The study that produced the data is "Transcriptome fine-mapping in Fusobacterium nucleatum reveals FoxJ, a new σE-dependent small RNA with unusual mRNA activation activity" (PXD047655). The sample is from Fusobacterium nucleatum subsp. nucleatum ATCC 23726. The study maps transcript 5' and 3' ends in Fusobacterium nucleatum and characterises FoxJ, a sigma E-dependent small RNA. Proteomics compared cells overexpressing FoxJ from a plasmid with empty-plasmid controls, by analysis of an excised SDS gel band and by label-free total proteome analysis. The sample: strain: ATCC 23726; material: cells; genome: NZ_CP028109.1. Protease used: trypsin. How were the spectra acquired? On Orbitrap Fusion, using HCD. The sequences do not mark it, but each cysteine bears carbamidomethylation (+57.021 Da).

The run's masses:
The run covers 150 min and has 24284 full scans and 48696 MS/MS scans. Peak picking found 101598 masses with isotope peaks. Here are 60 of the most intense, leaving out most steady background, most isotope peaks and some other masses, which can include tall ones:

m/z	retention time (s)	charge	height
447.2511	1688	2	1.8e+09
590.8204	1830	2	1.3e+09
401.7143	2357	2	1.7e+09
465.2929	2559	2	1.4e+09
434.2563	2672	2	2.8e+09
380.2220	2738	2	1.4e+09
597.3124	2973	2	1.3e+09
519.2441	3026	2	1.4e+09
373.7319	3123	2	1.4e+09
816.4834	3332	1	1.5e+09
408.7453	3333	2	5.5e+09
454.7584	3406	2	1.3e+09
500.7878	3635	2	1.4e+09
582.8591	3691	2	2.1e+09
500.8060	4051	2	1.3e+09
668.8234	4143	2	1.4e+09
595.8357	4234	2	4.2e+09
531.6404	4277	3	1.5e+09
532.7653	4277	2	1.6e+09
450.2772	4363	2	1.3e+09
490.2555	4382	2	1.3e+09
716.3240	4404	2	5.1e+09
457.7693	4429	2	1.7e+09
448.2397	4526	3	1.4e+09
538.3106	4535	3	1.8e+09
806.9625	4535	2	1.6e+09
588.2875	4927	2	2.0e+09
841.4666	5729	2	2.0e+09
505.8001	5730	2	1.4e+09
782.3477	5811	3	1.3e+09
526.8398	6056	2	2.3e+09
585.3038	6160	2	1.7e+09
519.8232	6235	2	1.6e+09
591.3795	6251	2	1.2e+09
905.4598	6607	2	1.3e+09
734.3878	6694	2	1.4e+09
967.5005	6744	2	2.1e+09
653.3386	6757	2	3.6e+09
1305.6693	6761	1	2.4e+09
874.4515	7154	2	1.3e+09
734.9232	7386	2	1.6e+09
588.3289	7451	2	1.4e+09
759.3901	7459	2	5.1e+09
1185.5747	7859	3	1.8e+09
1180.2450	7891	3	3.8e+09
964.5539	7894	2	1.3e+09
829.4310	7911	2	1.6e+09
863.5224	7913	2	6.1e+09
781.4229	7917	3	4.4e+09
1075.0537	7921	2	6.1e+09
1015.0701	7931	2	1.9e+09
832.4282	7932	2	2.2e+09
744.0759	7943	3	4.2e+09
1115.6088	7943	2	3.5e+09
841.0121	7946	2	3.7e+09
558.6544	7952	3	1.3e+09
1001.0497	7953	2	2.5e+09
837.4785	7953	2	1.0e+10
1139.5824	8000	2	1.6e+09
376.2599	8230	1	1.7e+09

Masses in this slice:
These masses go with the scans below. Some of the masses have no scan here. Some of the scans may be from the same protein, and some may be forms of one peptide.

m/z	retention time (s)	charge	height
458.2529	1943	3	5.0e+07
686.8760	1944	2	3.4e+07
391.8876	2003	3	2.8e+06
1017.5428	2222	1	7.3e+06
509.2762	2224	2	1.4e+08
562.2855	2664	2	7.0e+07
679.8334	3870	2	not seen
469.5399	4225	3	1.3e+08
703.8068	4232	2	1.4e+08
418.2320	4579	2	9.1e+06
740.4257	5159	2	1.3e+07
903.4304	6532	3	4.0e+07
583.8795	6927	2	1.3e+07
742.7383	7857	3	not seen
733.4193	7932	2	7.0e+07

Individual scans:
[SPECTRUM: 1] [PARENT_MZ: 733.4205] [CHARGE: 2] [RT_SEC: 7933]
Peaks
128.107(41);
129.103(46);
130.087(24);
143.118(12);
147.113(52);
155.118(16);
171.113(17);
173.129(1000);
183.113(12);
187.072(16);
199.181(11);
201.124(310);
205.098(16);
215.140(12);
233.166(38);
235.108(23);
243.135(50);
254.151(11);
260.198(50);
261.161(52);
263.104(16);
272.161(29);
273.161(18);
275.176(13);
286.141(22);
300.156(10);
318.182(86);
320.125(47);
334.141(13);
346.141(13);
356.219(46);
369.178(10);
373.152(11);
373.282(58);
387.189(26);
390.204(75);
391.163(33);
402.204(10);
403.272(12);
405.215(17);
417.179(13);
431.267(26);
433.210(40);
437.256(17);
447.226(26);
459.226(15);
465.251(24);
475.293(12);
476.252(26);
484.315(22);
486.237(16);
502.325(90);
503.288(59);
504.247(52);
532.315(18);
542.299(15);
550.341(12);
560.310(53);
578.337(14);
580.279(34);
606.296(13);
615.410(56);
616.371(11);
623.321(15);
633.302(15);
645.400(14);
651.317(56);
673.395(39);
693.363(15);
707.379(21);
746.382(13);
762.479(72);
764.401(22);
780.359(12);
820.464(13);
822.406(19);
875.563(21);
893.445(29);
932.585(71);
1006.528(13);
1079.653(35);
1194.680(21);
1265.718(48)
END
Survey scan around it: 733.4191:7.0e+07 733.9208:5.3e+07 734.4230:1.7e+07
Best match: TVADFGLFIELIK
Probability: 99%
Source protein: 4-hydroxy-3-methylbut-2-enyl diphosphate reductase (ispH, Q8RI52)
Matched peaks:
129.103	y1-H2O
130.087	y1-NH3
143.118	int VA-CO
147.113	y1
171.113	int VA
173.129	a2
183.113	b2-H2O
187.072	int AD
201.124	b2
205.098	int FG
215.140	int IE-CO
233.166	int LF-CO
235.108	int DF-CO
243.135	int IE
254.151	b3-H2O
260.198	y2
261.161	int LF
263.104	int DF
272.161	b3
286.141	int VAD
318.182	int FGL
320.125	int DFG
334.141	int ADF
356.219	int IEL
369.178	b4-H2O
373.282	y3
387.189	b4
390.204	int FIE
391.163	int ADFG
431.267	int GLFI
433.210	int VADF
465.251	int FGLF
484.315	y4-H2O
502.325	y4
503.288	int LFIE
615.410	y5
762.479	y6
875.563	y7
932.585	y8
1079.653	y9
1194.680	y10
1265.718	y11

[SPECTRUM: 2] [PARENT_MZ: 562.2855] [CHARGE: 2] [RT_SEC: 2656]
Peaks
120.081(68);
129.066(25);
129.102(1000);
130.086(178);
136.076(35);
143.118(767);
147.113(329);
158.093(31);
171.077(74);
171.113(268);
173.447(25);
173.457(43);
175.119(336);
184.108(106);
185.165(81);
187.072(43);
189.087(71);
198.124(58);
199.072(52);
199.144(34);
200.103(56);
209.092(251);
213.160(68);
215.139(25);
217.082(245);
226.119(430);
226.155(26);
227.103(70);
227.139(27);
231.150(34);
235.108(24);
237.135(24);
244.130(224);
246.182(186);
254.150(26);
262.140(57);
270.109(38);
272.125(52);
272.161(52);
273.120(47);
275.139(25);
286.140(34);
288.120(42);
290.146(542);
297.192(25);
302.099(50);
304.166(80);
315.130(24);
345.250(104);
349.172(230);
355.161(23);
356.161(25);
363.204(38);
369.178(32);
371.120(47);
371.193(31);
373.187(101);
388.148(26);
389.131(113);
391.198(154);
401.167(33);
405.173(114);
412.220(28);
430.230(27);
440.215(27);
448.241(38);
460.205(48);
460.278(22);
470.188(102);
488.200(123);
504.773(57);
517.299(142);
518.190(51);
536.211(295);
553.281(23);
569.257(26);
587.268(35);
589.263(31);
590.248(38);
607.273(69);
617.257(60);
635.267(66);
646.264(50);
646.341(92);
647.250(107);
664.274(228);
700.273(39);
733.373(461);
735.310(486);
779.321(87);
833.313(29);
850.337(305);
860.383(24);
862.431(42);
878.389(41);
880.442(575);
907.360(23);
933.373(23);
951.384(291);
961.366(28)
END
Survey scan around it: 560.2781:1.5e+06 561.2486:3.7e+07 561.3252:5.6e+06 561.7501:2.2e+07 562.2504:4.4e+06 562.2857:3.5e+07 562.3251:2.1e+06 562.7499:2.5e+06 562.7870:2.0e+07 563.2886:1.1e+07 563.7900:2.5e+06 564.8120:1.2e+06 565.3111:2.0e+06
Best match: DKFSEGDVVK
Probability: 99%
Source protein: 4-hydroxy-3-methylbut-2-enyl diphosphate reductase (ispH, Q8RI52)
Matched peaks:
120.081	F immonium
129.102	y1-H2O
130.086	y1-NH3
147.113	y1
226.119	b2-H2O
227.103	b2-NH3
244.130	b2
246.182	y2
272.125	int GDV
302.099	int EGD
345.250	y3
363.204	a3
371.193	int GDVV
373.187	b3-H2O
389.131	int SEGD
391.198	b3
401.167	int EGDV
460.278	y4
504.773	y9(2+)
517.299	y5
553.281	precursor-H2O(2+)
589.263	b5-H2O
590.248	b5-NH3
607.273	b5
646.341	y6
733.373	y7
779.321	b7
860.383	b8-H2O
862.431	y8-H2O
878.389	b8
880.442	y8
Probable second peptide in the scan: GLTDAQMDDR, 2+, precursor 561.25. Ions: b2 171.113, y1 175.119, b3 272.161, y2 290.146, y3 405.173, y4 536.211, y5 664.274, y6 735.310, y7 850.337, y8 951.384

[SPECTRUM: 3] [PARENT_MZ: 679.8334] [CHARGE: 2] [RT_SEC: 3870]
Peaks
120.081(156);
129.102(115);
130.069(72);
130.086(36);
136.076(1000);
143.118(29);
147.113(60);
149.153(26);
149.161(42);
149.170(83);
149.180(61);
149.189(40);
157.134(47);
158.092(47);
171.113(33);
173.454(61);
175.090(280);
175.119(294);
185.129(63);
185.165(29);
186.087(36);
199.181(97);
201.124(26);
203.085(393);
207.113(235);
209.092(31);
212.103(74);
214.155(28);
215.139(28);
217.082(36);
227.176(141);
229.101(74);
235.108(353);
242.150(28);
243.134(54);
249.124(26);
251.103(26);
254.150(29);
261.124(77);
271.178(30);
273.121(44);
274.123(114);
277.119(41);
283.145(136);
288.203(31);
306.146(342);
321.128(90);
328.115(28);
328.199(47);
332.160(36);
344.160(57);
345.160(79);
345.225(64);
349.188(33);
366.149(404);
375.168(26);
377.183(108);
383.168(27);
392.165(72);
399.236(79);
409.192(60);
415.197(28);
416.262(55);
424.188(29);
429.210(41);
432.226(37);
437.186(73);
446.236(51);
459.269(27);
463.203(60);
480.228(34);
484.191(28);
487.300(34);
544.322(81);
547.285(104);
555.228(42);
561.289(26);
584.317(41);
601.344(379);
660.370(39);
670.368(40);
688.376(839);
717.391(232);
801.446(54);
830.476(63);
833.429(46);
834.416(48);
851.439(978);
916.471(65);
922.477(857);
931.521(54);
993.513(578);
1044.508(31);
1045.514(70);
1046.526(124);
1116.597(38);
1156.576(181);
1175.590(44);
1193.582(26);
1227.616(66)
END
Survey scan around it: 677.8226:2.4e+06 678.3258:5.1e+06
Best match: MAYAAYSGGAAGIR
Probability: 99%
Source protein: Putative N-acetylmannosamine-6-phosphate 2-epimerase (nanE, Q8RDN5)
Matched peaks:
136.076	Y immonium
143.118	int GI-CO
158.092	y1-NH3
171.113	int GI
175.090	a2
175.119	y1
186.087	int GGA
203.085	b2
207.113	int AY-CO
235.108	int AY
242.150	int AGI
251.103	int YS
271.178	y2-NH3
273.121	int SGGA
288.203	y2
306.146	int AYA
328.199	y3-NH3
345.225	y3
366.149	b3
377.183	int AYAA
399.236	y4-NH3
409.192	a4
416.262	y4
437.186	b4
487.300	y5
544.322	y6
584.317	y7-NH3
601.344	y7
670.368	y8-H2O
688.376	y8
833.429	y9-H2O
834.416	y9-NH3
851.439	y9
922.477	y10
993.513	y11
1156.576	y12
1227.616	y13
Probable second peptide in the scan: IAEDTLGITPSSR, 2+, precursor 680.36. Ions: b2 185.129, y4 446.236, y5 547.285, y6 660.370, y7 717.391, y8 830.476, y9 931.521, y11 1175.590

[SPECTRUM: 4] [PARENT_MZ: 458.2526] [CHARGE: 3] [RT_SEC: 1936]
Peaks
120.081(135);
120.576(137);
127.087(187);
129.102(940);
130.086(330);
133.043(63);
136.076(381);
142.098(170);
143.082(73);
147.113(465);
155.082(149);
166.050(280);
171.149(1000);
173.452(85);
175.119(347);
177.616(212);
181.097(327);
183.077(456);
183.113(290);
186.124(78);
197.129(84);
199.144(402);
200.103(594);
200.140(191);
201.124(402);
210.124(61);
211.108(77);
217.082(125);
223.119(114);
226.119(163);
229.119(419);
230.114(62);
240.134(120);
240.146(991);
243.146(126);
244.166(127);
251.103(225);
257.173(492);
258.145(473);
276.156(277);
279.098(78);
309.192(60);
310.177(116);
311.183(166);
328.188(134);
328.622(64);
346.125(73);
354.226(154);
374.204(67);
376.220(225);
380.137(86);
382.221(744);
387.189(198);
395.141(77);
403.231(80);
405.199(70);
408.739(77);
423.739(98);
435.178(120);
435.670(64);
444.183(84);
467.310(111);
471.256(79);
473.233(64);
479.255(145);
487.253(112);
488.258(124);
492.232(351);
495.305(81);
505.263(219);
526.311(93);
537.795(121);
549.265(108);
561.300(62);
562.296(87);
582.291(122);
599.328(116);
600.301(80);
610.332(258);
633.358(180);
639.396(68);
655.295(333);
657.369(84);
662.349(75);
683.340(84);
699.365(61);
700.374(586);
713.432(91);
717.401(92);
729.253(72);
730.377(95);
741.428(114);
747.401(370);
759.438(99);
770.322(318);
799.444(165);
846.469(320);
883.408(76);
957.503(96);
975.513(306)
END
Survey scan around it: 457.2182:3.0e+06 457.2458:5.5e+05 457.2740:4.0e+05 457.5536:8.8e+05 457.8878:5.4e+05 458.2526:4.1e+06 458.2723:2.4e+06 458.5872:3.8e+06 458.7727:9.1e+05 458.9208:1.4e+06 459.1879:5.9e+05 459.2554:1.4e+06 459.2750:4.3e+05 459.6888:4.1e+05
Best match: AQVVEVNKETQK
Probability: 99%
Source protein: 4-hydroxy-3-methylbut-2-enyl diphosphate reductase (ispH, Q8RI52)
Matched peaks:
129.102	y1-H2O
130.086	y1-NH3
147.113	y1
183.077	b2-NH3
200.103	b2
258.145	y2-NH3
310.177	int VVE-H2O
328.188	int VVE
374.204	y6(2+)
376.220	y3
423.739	y7(2+)
471.256	int EVNK
473.233	int NKET
479.255	y8-H2O(2+)
487.253	y4-H2O
488.258	y8(2+)
505.263	y4
537.795	y9(2+)
633.358	y5
730.377	y6-NH3
747.401	y6
846.469	y7
957.503	y8-H2O
975.513	y8

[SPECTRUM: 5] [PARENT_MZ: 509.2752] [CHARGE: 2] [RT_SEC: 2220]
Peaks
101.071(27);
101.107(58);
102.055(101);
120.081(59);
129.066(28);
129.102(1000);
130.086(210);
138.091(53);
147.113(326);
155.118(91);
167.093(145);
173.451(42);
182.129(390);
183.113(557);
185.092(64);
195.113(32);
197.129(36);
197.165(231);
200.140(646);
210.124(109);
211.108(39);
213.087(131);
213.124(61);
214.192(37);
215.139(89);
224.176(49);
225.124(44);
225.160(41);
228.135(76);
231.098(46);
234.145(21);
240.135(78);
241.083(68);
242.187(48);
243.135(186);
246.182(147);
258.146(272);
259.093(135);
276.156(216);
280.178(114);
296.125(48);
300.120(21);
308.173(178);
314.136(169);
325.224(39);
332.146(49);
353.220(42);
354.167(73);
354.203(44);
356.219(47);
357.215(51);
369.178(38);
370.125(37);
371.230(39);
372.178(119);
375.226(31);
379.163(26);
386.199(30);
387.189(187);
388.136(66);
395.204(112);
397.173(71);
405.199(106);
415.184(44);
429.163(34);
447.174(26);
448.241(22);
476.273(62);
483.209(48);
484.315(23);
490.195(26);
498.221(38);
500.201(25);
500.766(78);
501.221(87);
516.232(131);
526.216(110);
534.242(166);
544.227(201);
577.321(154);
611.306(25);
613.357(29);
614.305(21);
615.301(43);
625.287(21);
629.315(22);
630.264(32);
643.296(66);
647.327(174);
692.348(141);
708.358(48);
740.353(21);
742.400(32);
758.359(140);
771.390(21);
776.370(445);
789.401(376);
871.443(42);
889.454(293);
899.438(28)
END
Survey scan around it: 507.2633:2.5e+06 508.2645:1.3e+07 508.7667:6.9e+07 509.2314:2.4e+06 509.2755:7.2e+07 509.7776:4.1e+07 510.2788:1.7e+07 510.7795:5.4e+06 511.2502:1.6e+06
Best match: KIEIEEEK
Probability: 99%
Source protein: 4-hydroxy-3-methylbut-2-enyl diphosphate reductase (ispH, Q8RI52)
Matched peaks:
101.107	a1
102.055	E immonium
129.102	y1-H2O
130.086	y1-NH3
147.113	y1
214.192	a2
224.176	b2-H2O
225.160	b2-NH3
234.145	b4-NH3(2+)
242.187	b2
258.146	y2-H2O
276.156	y2
353.220	b3-H2O
354.167	int EIE-H2O
354.203	b3-NH3
356.219	int IEI
370.125	int EEE-H2O
371.230	b3
372.178	int EIE
387.189	y3-H2O
388.136	int EEE
405.199	y3
484.315	b4
500.766	precursor-NH3(2+)
501.221	int EIEE
516.232	y4-H2O
534.242	y4
613.357	b5
629.315	y5-H2O
647.327	y5
742.400	b6
758.359	y6-H2O
776.370	y6
871.443	b7
889.454	y7
Probable second peptide in the scan: QVPDTTEVK, 2+, precursor 508.77. Ions: b2 228.135, y2 246.182, y3 375.226, y4 476.273, y5 577.321, y6 692.348, y7 789.401

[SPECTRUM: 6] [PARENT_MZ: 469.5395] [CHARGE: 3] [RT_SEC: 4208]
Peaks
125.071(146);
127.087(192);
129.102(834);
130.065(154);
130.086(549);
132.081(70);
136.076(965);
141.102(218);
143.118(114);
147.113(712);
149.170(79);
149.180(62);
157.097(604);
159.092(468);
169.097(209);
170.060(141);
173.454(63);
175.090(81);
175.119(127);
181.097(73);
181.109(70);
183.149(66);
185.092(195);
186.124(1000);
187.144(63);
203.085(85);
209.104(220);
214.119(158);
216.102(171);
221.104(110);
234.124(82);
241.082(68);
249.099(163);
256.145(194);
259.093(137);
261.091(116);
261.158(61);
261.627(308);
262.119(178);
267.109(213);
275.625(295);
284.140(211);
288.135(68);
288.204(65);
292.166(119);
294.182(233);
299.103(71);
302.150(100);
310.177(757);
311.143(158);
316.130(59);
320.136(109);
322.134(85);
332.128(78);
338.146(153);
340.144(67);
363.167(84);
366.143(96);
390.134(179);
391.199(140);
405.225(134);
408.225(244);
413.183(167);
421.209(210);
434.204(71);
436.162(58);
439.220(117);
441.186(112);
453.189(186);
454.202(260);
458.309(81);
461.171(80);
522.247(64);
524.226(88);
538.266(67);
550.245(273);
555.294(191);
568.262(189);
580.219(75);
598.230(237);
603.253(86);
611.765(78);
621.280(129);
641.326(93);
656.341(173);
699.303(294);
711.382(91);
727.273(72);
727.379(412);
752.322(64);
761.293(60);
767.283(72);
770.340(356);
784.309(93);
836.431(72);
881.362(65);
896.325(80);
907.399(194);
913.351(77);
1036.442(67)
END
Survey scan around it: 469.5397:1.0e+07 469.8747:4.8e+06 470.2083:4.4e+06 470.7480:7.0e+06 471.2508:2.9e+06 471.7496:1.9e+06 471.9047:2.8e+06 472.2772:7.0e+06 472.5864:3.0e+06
Best match: SPWEHAMEEYK
Probability: 99%
Source protein: 4-hydroxy-3-methylbut-2-enyl diphosphate reductase (ispH, Q8RI52)
Matched peaks:
129.102	y1-H2O
130.086	y1-NH3
136.076	Y immonium
147.113	y1
157.097	a2
159.092	W immonium
185.092	b2
292.166	y2-H2O
310.177	y2
320.136	int EHA-H2O
332.128	int AME
338.146	int EHA
340.144	int HAM
390.134	int MEE
413.183	int PWE
421.209	y3-H2O
439.220	y3
453.189	int WEH
454.202	y7(2+)
461.171	int AMEE
524.226	int WEHA
550.245	int PWEH
568.262	y4
603.253	y9-NH3(2+)
611.765	y9(2+)
621.280	int PWEHA
699.303	y5
752.322	y6-H2O
770.340	y6
907.399	y7
1036.442	y8

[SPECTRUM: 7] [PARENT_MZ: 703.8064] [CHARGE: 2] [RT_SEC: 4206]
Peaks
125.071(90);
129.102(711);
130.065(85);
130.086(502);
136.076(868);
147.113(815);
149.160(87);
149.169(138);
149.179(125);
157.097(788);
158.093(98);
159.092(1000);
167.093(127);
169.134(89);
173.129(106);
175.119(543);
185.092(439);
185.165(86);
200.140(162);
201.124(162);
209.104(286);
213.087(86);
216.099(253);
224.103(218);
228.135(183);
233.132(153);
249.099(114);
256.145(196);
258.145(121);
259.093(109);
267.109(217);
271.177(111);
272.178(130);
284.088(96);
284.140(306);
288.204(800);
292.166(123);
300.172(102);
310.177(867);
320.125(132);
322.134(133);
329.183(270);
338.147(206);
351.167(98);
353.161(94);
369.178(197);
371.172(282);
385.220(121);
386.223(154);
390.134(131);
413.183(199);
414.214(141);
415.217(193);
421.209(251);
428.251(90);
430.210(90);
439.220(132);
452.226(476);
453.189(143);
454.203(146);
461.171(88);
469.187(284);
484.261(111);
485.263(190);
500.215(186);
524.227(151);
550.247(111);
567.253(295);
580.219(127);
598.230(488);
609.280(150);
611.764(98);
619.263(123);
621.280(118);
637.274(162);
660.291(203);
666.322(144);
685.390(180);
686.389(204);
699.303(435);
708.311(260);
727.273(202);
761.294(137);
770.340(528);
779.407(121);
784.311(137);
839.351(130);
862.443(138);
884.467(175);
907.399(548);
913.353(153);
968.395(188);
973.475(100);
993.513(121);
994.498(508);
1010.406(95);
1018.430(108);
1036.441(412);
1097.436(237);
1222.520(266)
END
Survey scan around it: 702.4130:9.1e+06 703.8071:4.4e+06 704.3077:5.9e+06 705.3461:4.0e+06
The same neutral mass as scan 6, in a different charge state and at about the same time. Recurring here: scan 6's y2, y3, y5, y6, y7, y7(2+), y8 and y9(2+).
Best match: SPWEHAMEEYK
Probability: 99%
Source protein: 4-hydroxy-3-methylbut-2-enyl diphosphate reductase (ispH, Q8RI52)
Matched peaks:
129.102	y1-H2O
130.086	y1-NH3
136.076	Y immonium
147.113	y1
157.097	a2
159.092	W immonium
185.092	b2
209.104	int HA
249.099	int EH-H2O
256.145	int PW-CO
259.093	int EE
267.109	int EH
284.140	int PW
292.166	y2-H2O
310.177	y2
338.147	int EHA
353.161	b3-H2O
371.172	b3
390.134	int MEE
413.183	int PWE
421.209	y3-H2O
439.220	y3
453.189	int WEH
454.203	y7(2+)
461.171	int AMEE
469.187	int EHAM
500.215	b4
524.227	int WEHA
550.247	y4-H2O
609.280	a5
611.764	y9(2+)
619.263	b5-H2O
621.280	int PWEHA
637.274	b5
660.291	y10(2+)
699.303	y5
708.311	b6
770.340	y6
839.351	b7
907.399	y7
968.395	b8
1018.430	y8-H2O
1036.441	y8
1097.436	b9
1222.520	y9

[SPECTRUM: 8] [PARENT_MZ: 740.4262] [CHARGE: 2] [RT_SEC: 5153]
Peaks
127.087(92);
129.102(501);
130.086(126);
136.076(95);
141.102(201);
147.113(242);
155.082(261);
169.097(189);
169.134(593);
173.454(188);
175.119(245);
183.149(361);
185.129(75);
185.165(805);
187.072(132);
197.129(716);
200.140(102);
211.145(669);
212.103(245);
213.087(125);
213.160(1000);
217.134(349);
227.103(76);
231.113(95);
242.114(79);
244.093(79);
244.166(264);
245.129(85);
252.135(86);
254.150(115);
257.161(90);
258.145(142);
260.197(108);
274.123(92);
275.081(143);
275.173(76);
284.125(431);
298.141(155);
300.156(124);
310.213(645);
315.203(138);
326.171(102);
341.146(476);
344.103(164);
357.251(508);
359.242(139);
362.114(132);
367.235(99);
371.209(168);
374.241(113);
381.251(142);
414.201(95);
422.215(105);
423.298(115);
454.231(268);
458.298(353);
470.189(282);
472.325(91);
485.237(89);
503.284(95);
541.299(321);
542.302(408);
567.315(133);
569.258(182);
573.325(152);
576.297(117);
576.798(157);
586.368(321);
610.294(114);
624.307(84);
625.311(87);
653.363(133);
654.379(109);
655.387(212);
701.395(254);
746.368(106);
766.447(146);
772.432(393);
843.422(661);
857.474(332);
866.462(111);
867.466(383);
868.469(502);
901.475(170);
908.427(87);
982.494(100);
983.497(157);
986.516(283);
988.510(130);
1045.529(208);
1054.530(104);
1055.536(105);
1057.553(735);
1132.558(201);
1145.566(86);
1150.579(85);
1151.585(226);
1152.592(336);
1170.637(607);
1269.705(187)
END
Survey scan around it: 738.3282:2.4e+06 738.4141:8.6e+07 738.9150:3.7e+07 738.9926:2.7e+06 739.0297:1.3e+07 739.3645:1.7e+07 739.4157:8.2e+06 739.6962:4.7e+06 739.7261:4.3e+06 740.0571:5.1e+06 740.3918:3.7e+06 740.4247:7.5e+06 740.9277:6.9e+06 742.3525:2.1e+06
Best match: IPVIAEGNIDTPLK
Probability: 99%
Source protein: Putative N-acetylmannosamine-6-phosphate 2-epimerase (nanE, Q8RDN5)
Matched peaks:
129.102	y1-H2O
130.086	y1-NH3
147.113	y1
183.149	a2
211.145	b2
260.197	y2
310.213	b3
357.251	y3
381.251	int PVIA
414.201	int EGNI
423.298	b4
458.298	y4
567.315	int PVIAEG
573.325	y5
857.474	y8
986.516	y9
1057.553	y10
1170.637	y11
1269.705	y12
Probable second peptide in the scan: EGIICNSISPGPFPNEEVQK, 3+, precursor 739.03. Ions: b2 187.072, y2 275.173, b3 300.156, y3 374.241, y4 503.284, y6 746.368, y7 843.422

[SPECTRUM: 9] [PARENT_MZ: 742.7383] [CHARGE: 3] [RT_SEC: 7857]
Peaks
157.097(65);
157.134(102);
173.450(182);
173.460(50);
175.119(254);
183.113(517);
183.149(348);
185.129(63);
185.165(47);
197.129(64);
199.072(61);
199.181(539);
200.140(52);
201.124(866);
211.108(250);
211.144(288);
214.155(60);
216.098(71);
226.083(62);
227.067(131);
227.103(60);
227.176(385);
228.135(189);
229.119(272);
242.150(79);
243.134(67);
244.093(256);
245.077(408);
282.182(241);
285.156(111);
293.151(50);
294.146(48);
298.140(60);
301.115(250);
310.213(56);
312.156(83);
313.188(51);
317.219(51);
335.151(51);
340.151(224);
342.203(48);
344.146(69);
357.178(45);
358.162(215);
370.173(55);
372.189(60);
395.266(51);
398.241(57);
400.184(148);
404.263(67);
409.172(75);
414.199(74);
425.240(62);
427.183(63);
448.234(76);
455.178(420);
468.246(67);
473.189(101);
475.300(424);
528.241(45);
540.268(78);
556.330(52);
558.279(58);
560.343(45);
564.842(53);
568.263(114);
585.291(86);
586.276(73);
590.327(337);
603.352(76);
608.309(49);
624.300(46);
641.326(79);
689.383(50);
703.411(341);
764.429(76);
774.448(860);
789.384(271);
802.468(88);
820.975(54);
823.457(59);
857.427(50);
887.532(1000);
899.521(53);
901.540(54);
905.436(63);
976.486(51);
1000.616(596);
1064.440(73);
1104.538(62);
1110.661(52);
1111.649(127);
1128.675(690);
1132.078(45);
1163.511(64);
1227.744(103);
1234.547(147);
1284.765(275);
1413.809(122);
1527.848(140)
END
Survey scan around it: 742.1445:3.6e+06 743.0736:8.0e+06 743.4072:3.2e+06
Best match: EVEDLINEGVQIIAIDATKR
Probability: 99%
Source protein: Putative N-acetylmannosamine-6-phosphate 2-epimerase (nanE, Q8RDN5)
Matched peaks:
157.097	int GV
157.134	int IA-CO
175.119	y1
185.129	int IA
199.181	int LI-CO
200.140	int IN-CO
201.124	a2
211.108	b2-H2O
214.155	int QI-CO
216.098	int NE-CO
226.083	int NE-H2O
227.067	int ED-H2O
227.176	int LI
228.135	int IN
229.119	b2
242.150	int QI
244.093	int NE
245.077	int ED
285.156	int GVQ
301.115	int NEG
340.151	b3-H2O
342.203	int DLI
344.146	int VED
357.178	int INE
358.162	b3
398.241	int GVQI
400.184	int NEGV
404.263	y3
414.199	int INEG
455.178	b4-H2O
473.189	b4
475.300	y4
556.330	y10-NH3(2+)
558.279	a5
564.842	y10(2+)
568.263	b5-H2O
586.276	b5
590.327	y5
703.411	y6
764.429	y14(2+)
774.448	y7
820.975	y15(2+)
887.532	y8
1000.616	y9
1110.661	y10-H2O
1111.649	y10-NH3
1128.675	y10
1227.744	y11
1284.765	y12
1413.809	y13
1527.848	y14

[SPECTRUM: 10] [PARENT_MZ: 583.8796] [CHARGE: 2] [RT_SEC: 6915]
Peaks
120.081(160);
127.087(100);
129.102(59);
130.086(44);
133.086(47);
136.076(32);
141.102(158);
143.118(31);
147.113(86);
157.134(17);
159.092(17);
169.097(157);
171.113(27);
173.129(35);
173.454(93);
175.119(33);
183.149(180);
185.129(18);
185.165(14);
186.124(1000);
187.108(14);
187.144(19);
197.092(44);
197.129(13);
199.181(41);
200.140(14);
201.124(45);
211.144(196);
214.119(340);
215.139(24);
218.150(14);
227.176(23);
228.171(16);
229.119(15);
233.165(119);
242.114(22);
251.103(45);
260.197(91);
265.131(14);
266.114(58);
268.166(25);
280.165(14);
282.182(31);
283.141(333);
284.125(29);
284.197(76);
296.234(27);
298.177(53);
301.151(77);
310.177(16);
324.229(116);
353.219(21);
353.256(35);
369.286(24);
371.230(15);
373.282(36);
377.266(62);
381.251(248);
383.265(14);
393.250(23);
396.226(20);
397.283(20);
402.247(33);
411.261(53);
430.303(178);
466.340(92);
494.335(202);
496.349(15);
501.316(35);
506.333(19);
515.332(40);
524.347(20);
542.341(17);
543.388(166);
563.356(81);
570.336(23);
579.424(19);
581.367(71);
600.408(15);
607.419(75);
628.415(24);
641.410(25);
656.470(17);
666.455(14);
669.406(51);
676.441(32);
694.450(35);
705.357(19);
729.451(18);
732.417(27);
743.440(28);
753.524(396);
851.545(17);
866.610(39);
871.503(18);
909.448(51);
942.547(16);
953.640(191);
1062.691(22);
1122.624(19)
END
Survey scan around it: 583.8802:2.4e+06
Best match: NVSLPIIGIIK
Probability: 99%
Source protein: Putative N-acetylmannosamine-6-phosphate 2-epimerase (nanE, Q8RDN5)
Matched peaks:
129.102	y1-H2O
130.086	y1-NH3
143.118	int IG-CO
147.113	y1
169.097	int VS-H2O
171.113	int IG
173.129	int SL-CO
183.149	int LP-CO
186.124	a2
187.108	int VS
197.092	b2-NH3
199.181	int II-CO
201.124	int SL
211.144	int LP
214.119	b2
227.176	int II
260.197	y2
280.165	int SLP-H2O
283.141	b3-H2O
284.125	b3-NH3
284.197	int IIG
298.177	int SLP
301.151	b3
324.229	int LPI
373.282	y3
377.266	y7(2+)
381.251	int PIIG
396.226	b4-H2O
397.283	int IIGI
411.261	int SLPI
430.303	y4
494.335	int PIIGI
543.388	y5
607.419	int PIIGII
656.470	y6
753.524	y7
866.610	y8
953.640	y9

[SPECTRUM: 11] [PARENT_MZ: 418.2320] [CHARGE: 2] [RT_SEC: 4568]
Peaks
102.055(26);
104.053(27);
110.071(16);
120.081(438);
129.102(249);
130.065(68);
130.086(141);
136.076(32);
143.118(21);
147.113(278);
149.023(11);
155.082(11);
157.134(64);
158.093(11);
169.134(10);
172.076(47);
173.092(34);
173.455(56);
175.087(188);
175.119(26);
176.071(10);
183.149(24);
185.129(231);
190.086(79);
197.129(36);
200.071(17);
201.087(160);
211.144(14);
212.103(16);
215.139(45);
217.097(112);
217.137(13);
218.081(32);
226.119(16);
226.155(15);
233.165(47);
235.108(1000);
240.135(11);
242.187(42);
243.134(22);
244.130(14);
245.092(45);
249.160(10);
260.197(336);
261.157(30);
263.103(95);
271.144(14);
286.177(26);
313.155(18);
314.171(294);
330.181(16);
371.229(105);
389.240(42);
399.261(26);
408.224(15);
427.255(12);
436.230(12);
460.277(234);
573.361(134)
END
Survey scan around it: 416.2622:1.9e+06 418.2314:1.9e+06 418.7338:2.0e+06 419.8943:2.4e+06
Best match: DFIAEIK
Probability: 99%
Source protein: Putative N-acetylmannosamine-6-phosphate 2-epimerase (nanE, Q8RDN5) (or a close relative)
Matched peaks:
102.055	E immonium
120.081	F immonium
129.102	y1-H2O
130.086	y1-NH3
147.113	y1
157.134	int IA-CO
173.092	int AE-CO
185.129	int IA
201.087	int AE
215.139	int EI-CO
235.108	a2
242.187	y2-H2O
243.134	int EI
245.092	b2-H2O
260.197	y2
263.103	b2
314.171	int IAE
371.229	y3-H2O
389.240	y3
427.255	int IAEI
460.277	y4
573.361	y5

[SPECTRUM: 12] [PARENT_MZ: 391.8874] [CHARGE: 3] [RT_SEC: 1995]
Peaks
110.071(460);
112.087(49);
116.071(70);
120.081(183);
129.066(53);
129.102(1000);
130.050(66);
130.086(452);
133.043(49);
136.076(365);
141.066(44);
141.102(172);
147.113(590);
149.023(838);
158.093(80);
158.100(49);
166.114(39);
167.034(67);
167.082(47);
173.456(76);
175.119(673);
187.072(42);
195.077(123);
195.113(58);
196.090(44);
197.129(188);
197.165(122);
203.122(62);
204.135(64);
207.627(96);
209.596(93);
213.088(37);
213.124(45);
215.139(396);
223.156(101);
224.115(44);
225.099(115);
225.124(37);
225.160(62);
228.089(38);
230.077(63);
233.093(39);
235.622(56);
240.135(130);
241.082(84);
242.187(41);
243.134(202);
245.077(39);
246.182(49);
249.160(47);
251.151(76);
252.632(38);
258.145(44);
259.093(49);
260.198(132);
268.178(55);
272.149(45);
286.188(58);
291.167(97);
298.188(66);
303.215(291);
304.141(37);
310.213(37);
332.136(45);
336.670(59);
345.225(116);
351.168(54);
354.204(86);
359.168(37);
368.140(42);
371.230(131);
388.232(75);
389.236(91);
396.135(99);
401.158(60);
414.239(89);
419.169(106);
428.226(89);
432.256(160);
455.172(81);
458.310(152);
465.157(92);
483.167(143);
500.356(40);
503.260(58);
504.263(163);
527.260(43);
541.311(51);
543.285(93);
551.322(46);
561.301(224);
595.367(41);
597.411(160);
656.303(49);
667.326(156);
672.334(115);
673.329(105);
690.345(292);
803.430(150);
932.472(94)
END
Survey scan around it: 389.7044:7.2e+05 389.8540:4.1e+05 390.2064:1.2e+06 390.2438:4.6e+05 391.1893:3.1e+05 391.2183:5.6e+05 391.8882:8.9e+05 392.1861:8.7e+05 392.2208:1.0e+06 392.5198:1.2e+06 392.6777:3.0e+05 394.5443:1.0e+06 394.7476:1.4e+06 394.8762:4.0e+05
Compared with scan 5, this peptide measures about 156.10 Da heavier. Shared peaks include that scan's b2 and b3. Shifted by that mass: that scan's y1 to 303.215 (y2 here), y2 to 432.256 (y3 here), y3 to 561.301 (y4 here), y4 to 690.345 (y5 here), y5 to 803.430 (y6 here).
Best match: KIEIEEEKR
Probability: 99%
Source protein: 4-hydroxy-3-methylbut-2-enyl diphosphate reductase (ispH, Q8RI52)
Matched peaks:
112.087	R-NH3 immonium
158.093	y1-NH3
175.119	y1
207.627	y3-H2O(2+)
225.160	b2-NH3
242.187	b2
272.149	y4-H2O(2+)
286.188	y2-NH3
303.215	y2
336.670	y5-H2O(2+)
354.204	b3-NH3
371.230	b3
432.256	y3
543.285	y4-H2O
561.301	y4
672.334	y5-H2O
690.345	y5
803.430	y6
932.472	y7

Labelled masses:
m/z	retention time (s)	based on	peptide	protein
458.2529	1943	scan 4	AQVVEVNKETQK	ispH
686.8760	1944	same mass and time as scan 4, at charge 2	AQVVEVNKETQK	ispH
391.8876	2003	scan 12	KIEIEEEKR	ispH
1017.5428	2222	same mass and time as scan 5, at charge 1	KIEIEEEK	ispH
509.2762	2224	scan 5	KIEIEEEK	ispH
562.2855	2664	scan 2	DKFSEGDVVK	ispH
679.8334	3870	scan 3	MAYAAYSGGAAGIR	nanE
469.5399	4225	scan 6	SPWEHAMEEYK	ispH
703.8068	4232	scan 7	SPWEHAMEEYK	ispH
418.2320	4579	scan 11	DFIAEIK	nanE (or a close relative)
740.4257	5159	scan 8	IPVIAEGNIDTPLK	nanE
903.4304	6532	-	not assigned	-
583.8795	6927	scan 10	NVSLPIIGIIK	nanE
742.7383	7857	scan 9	EVEDLINEGVQIIAIDATKR	nanE
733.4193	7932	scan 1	TVADFGLFIELIK	ispH

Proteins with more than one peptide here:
- Scans 1, 2, 4, 5, 6, 7 and 12: 6 peptides of 4-hydroxy-3-methylbut-2-enyl diphosphate reductase (ispH, Q8RI52). These scans cover residues 721-731, 742-754, 775-796 and 803-811 of its 827 residues.
- Scans 3, 8, 9, 10 and 11: 5 peptides of Putative N-acetylmannosamine-6-phosphate 2-epimerase (nanE, Q8RDN5). These scans cover residues 33-46, 59-69, 85-104, 114-120 and 178-191 of its 224 residues. 1 of the peptides could also come from a close relative.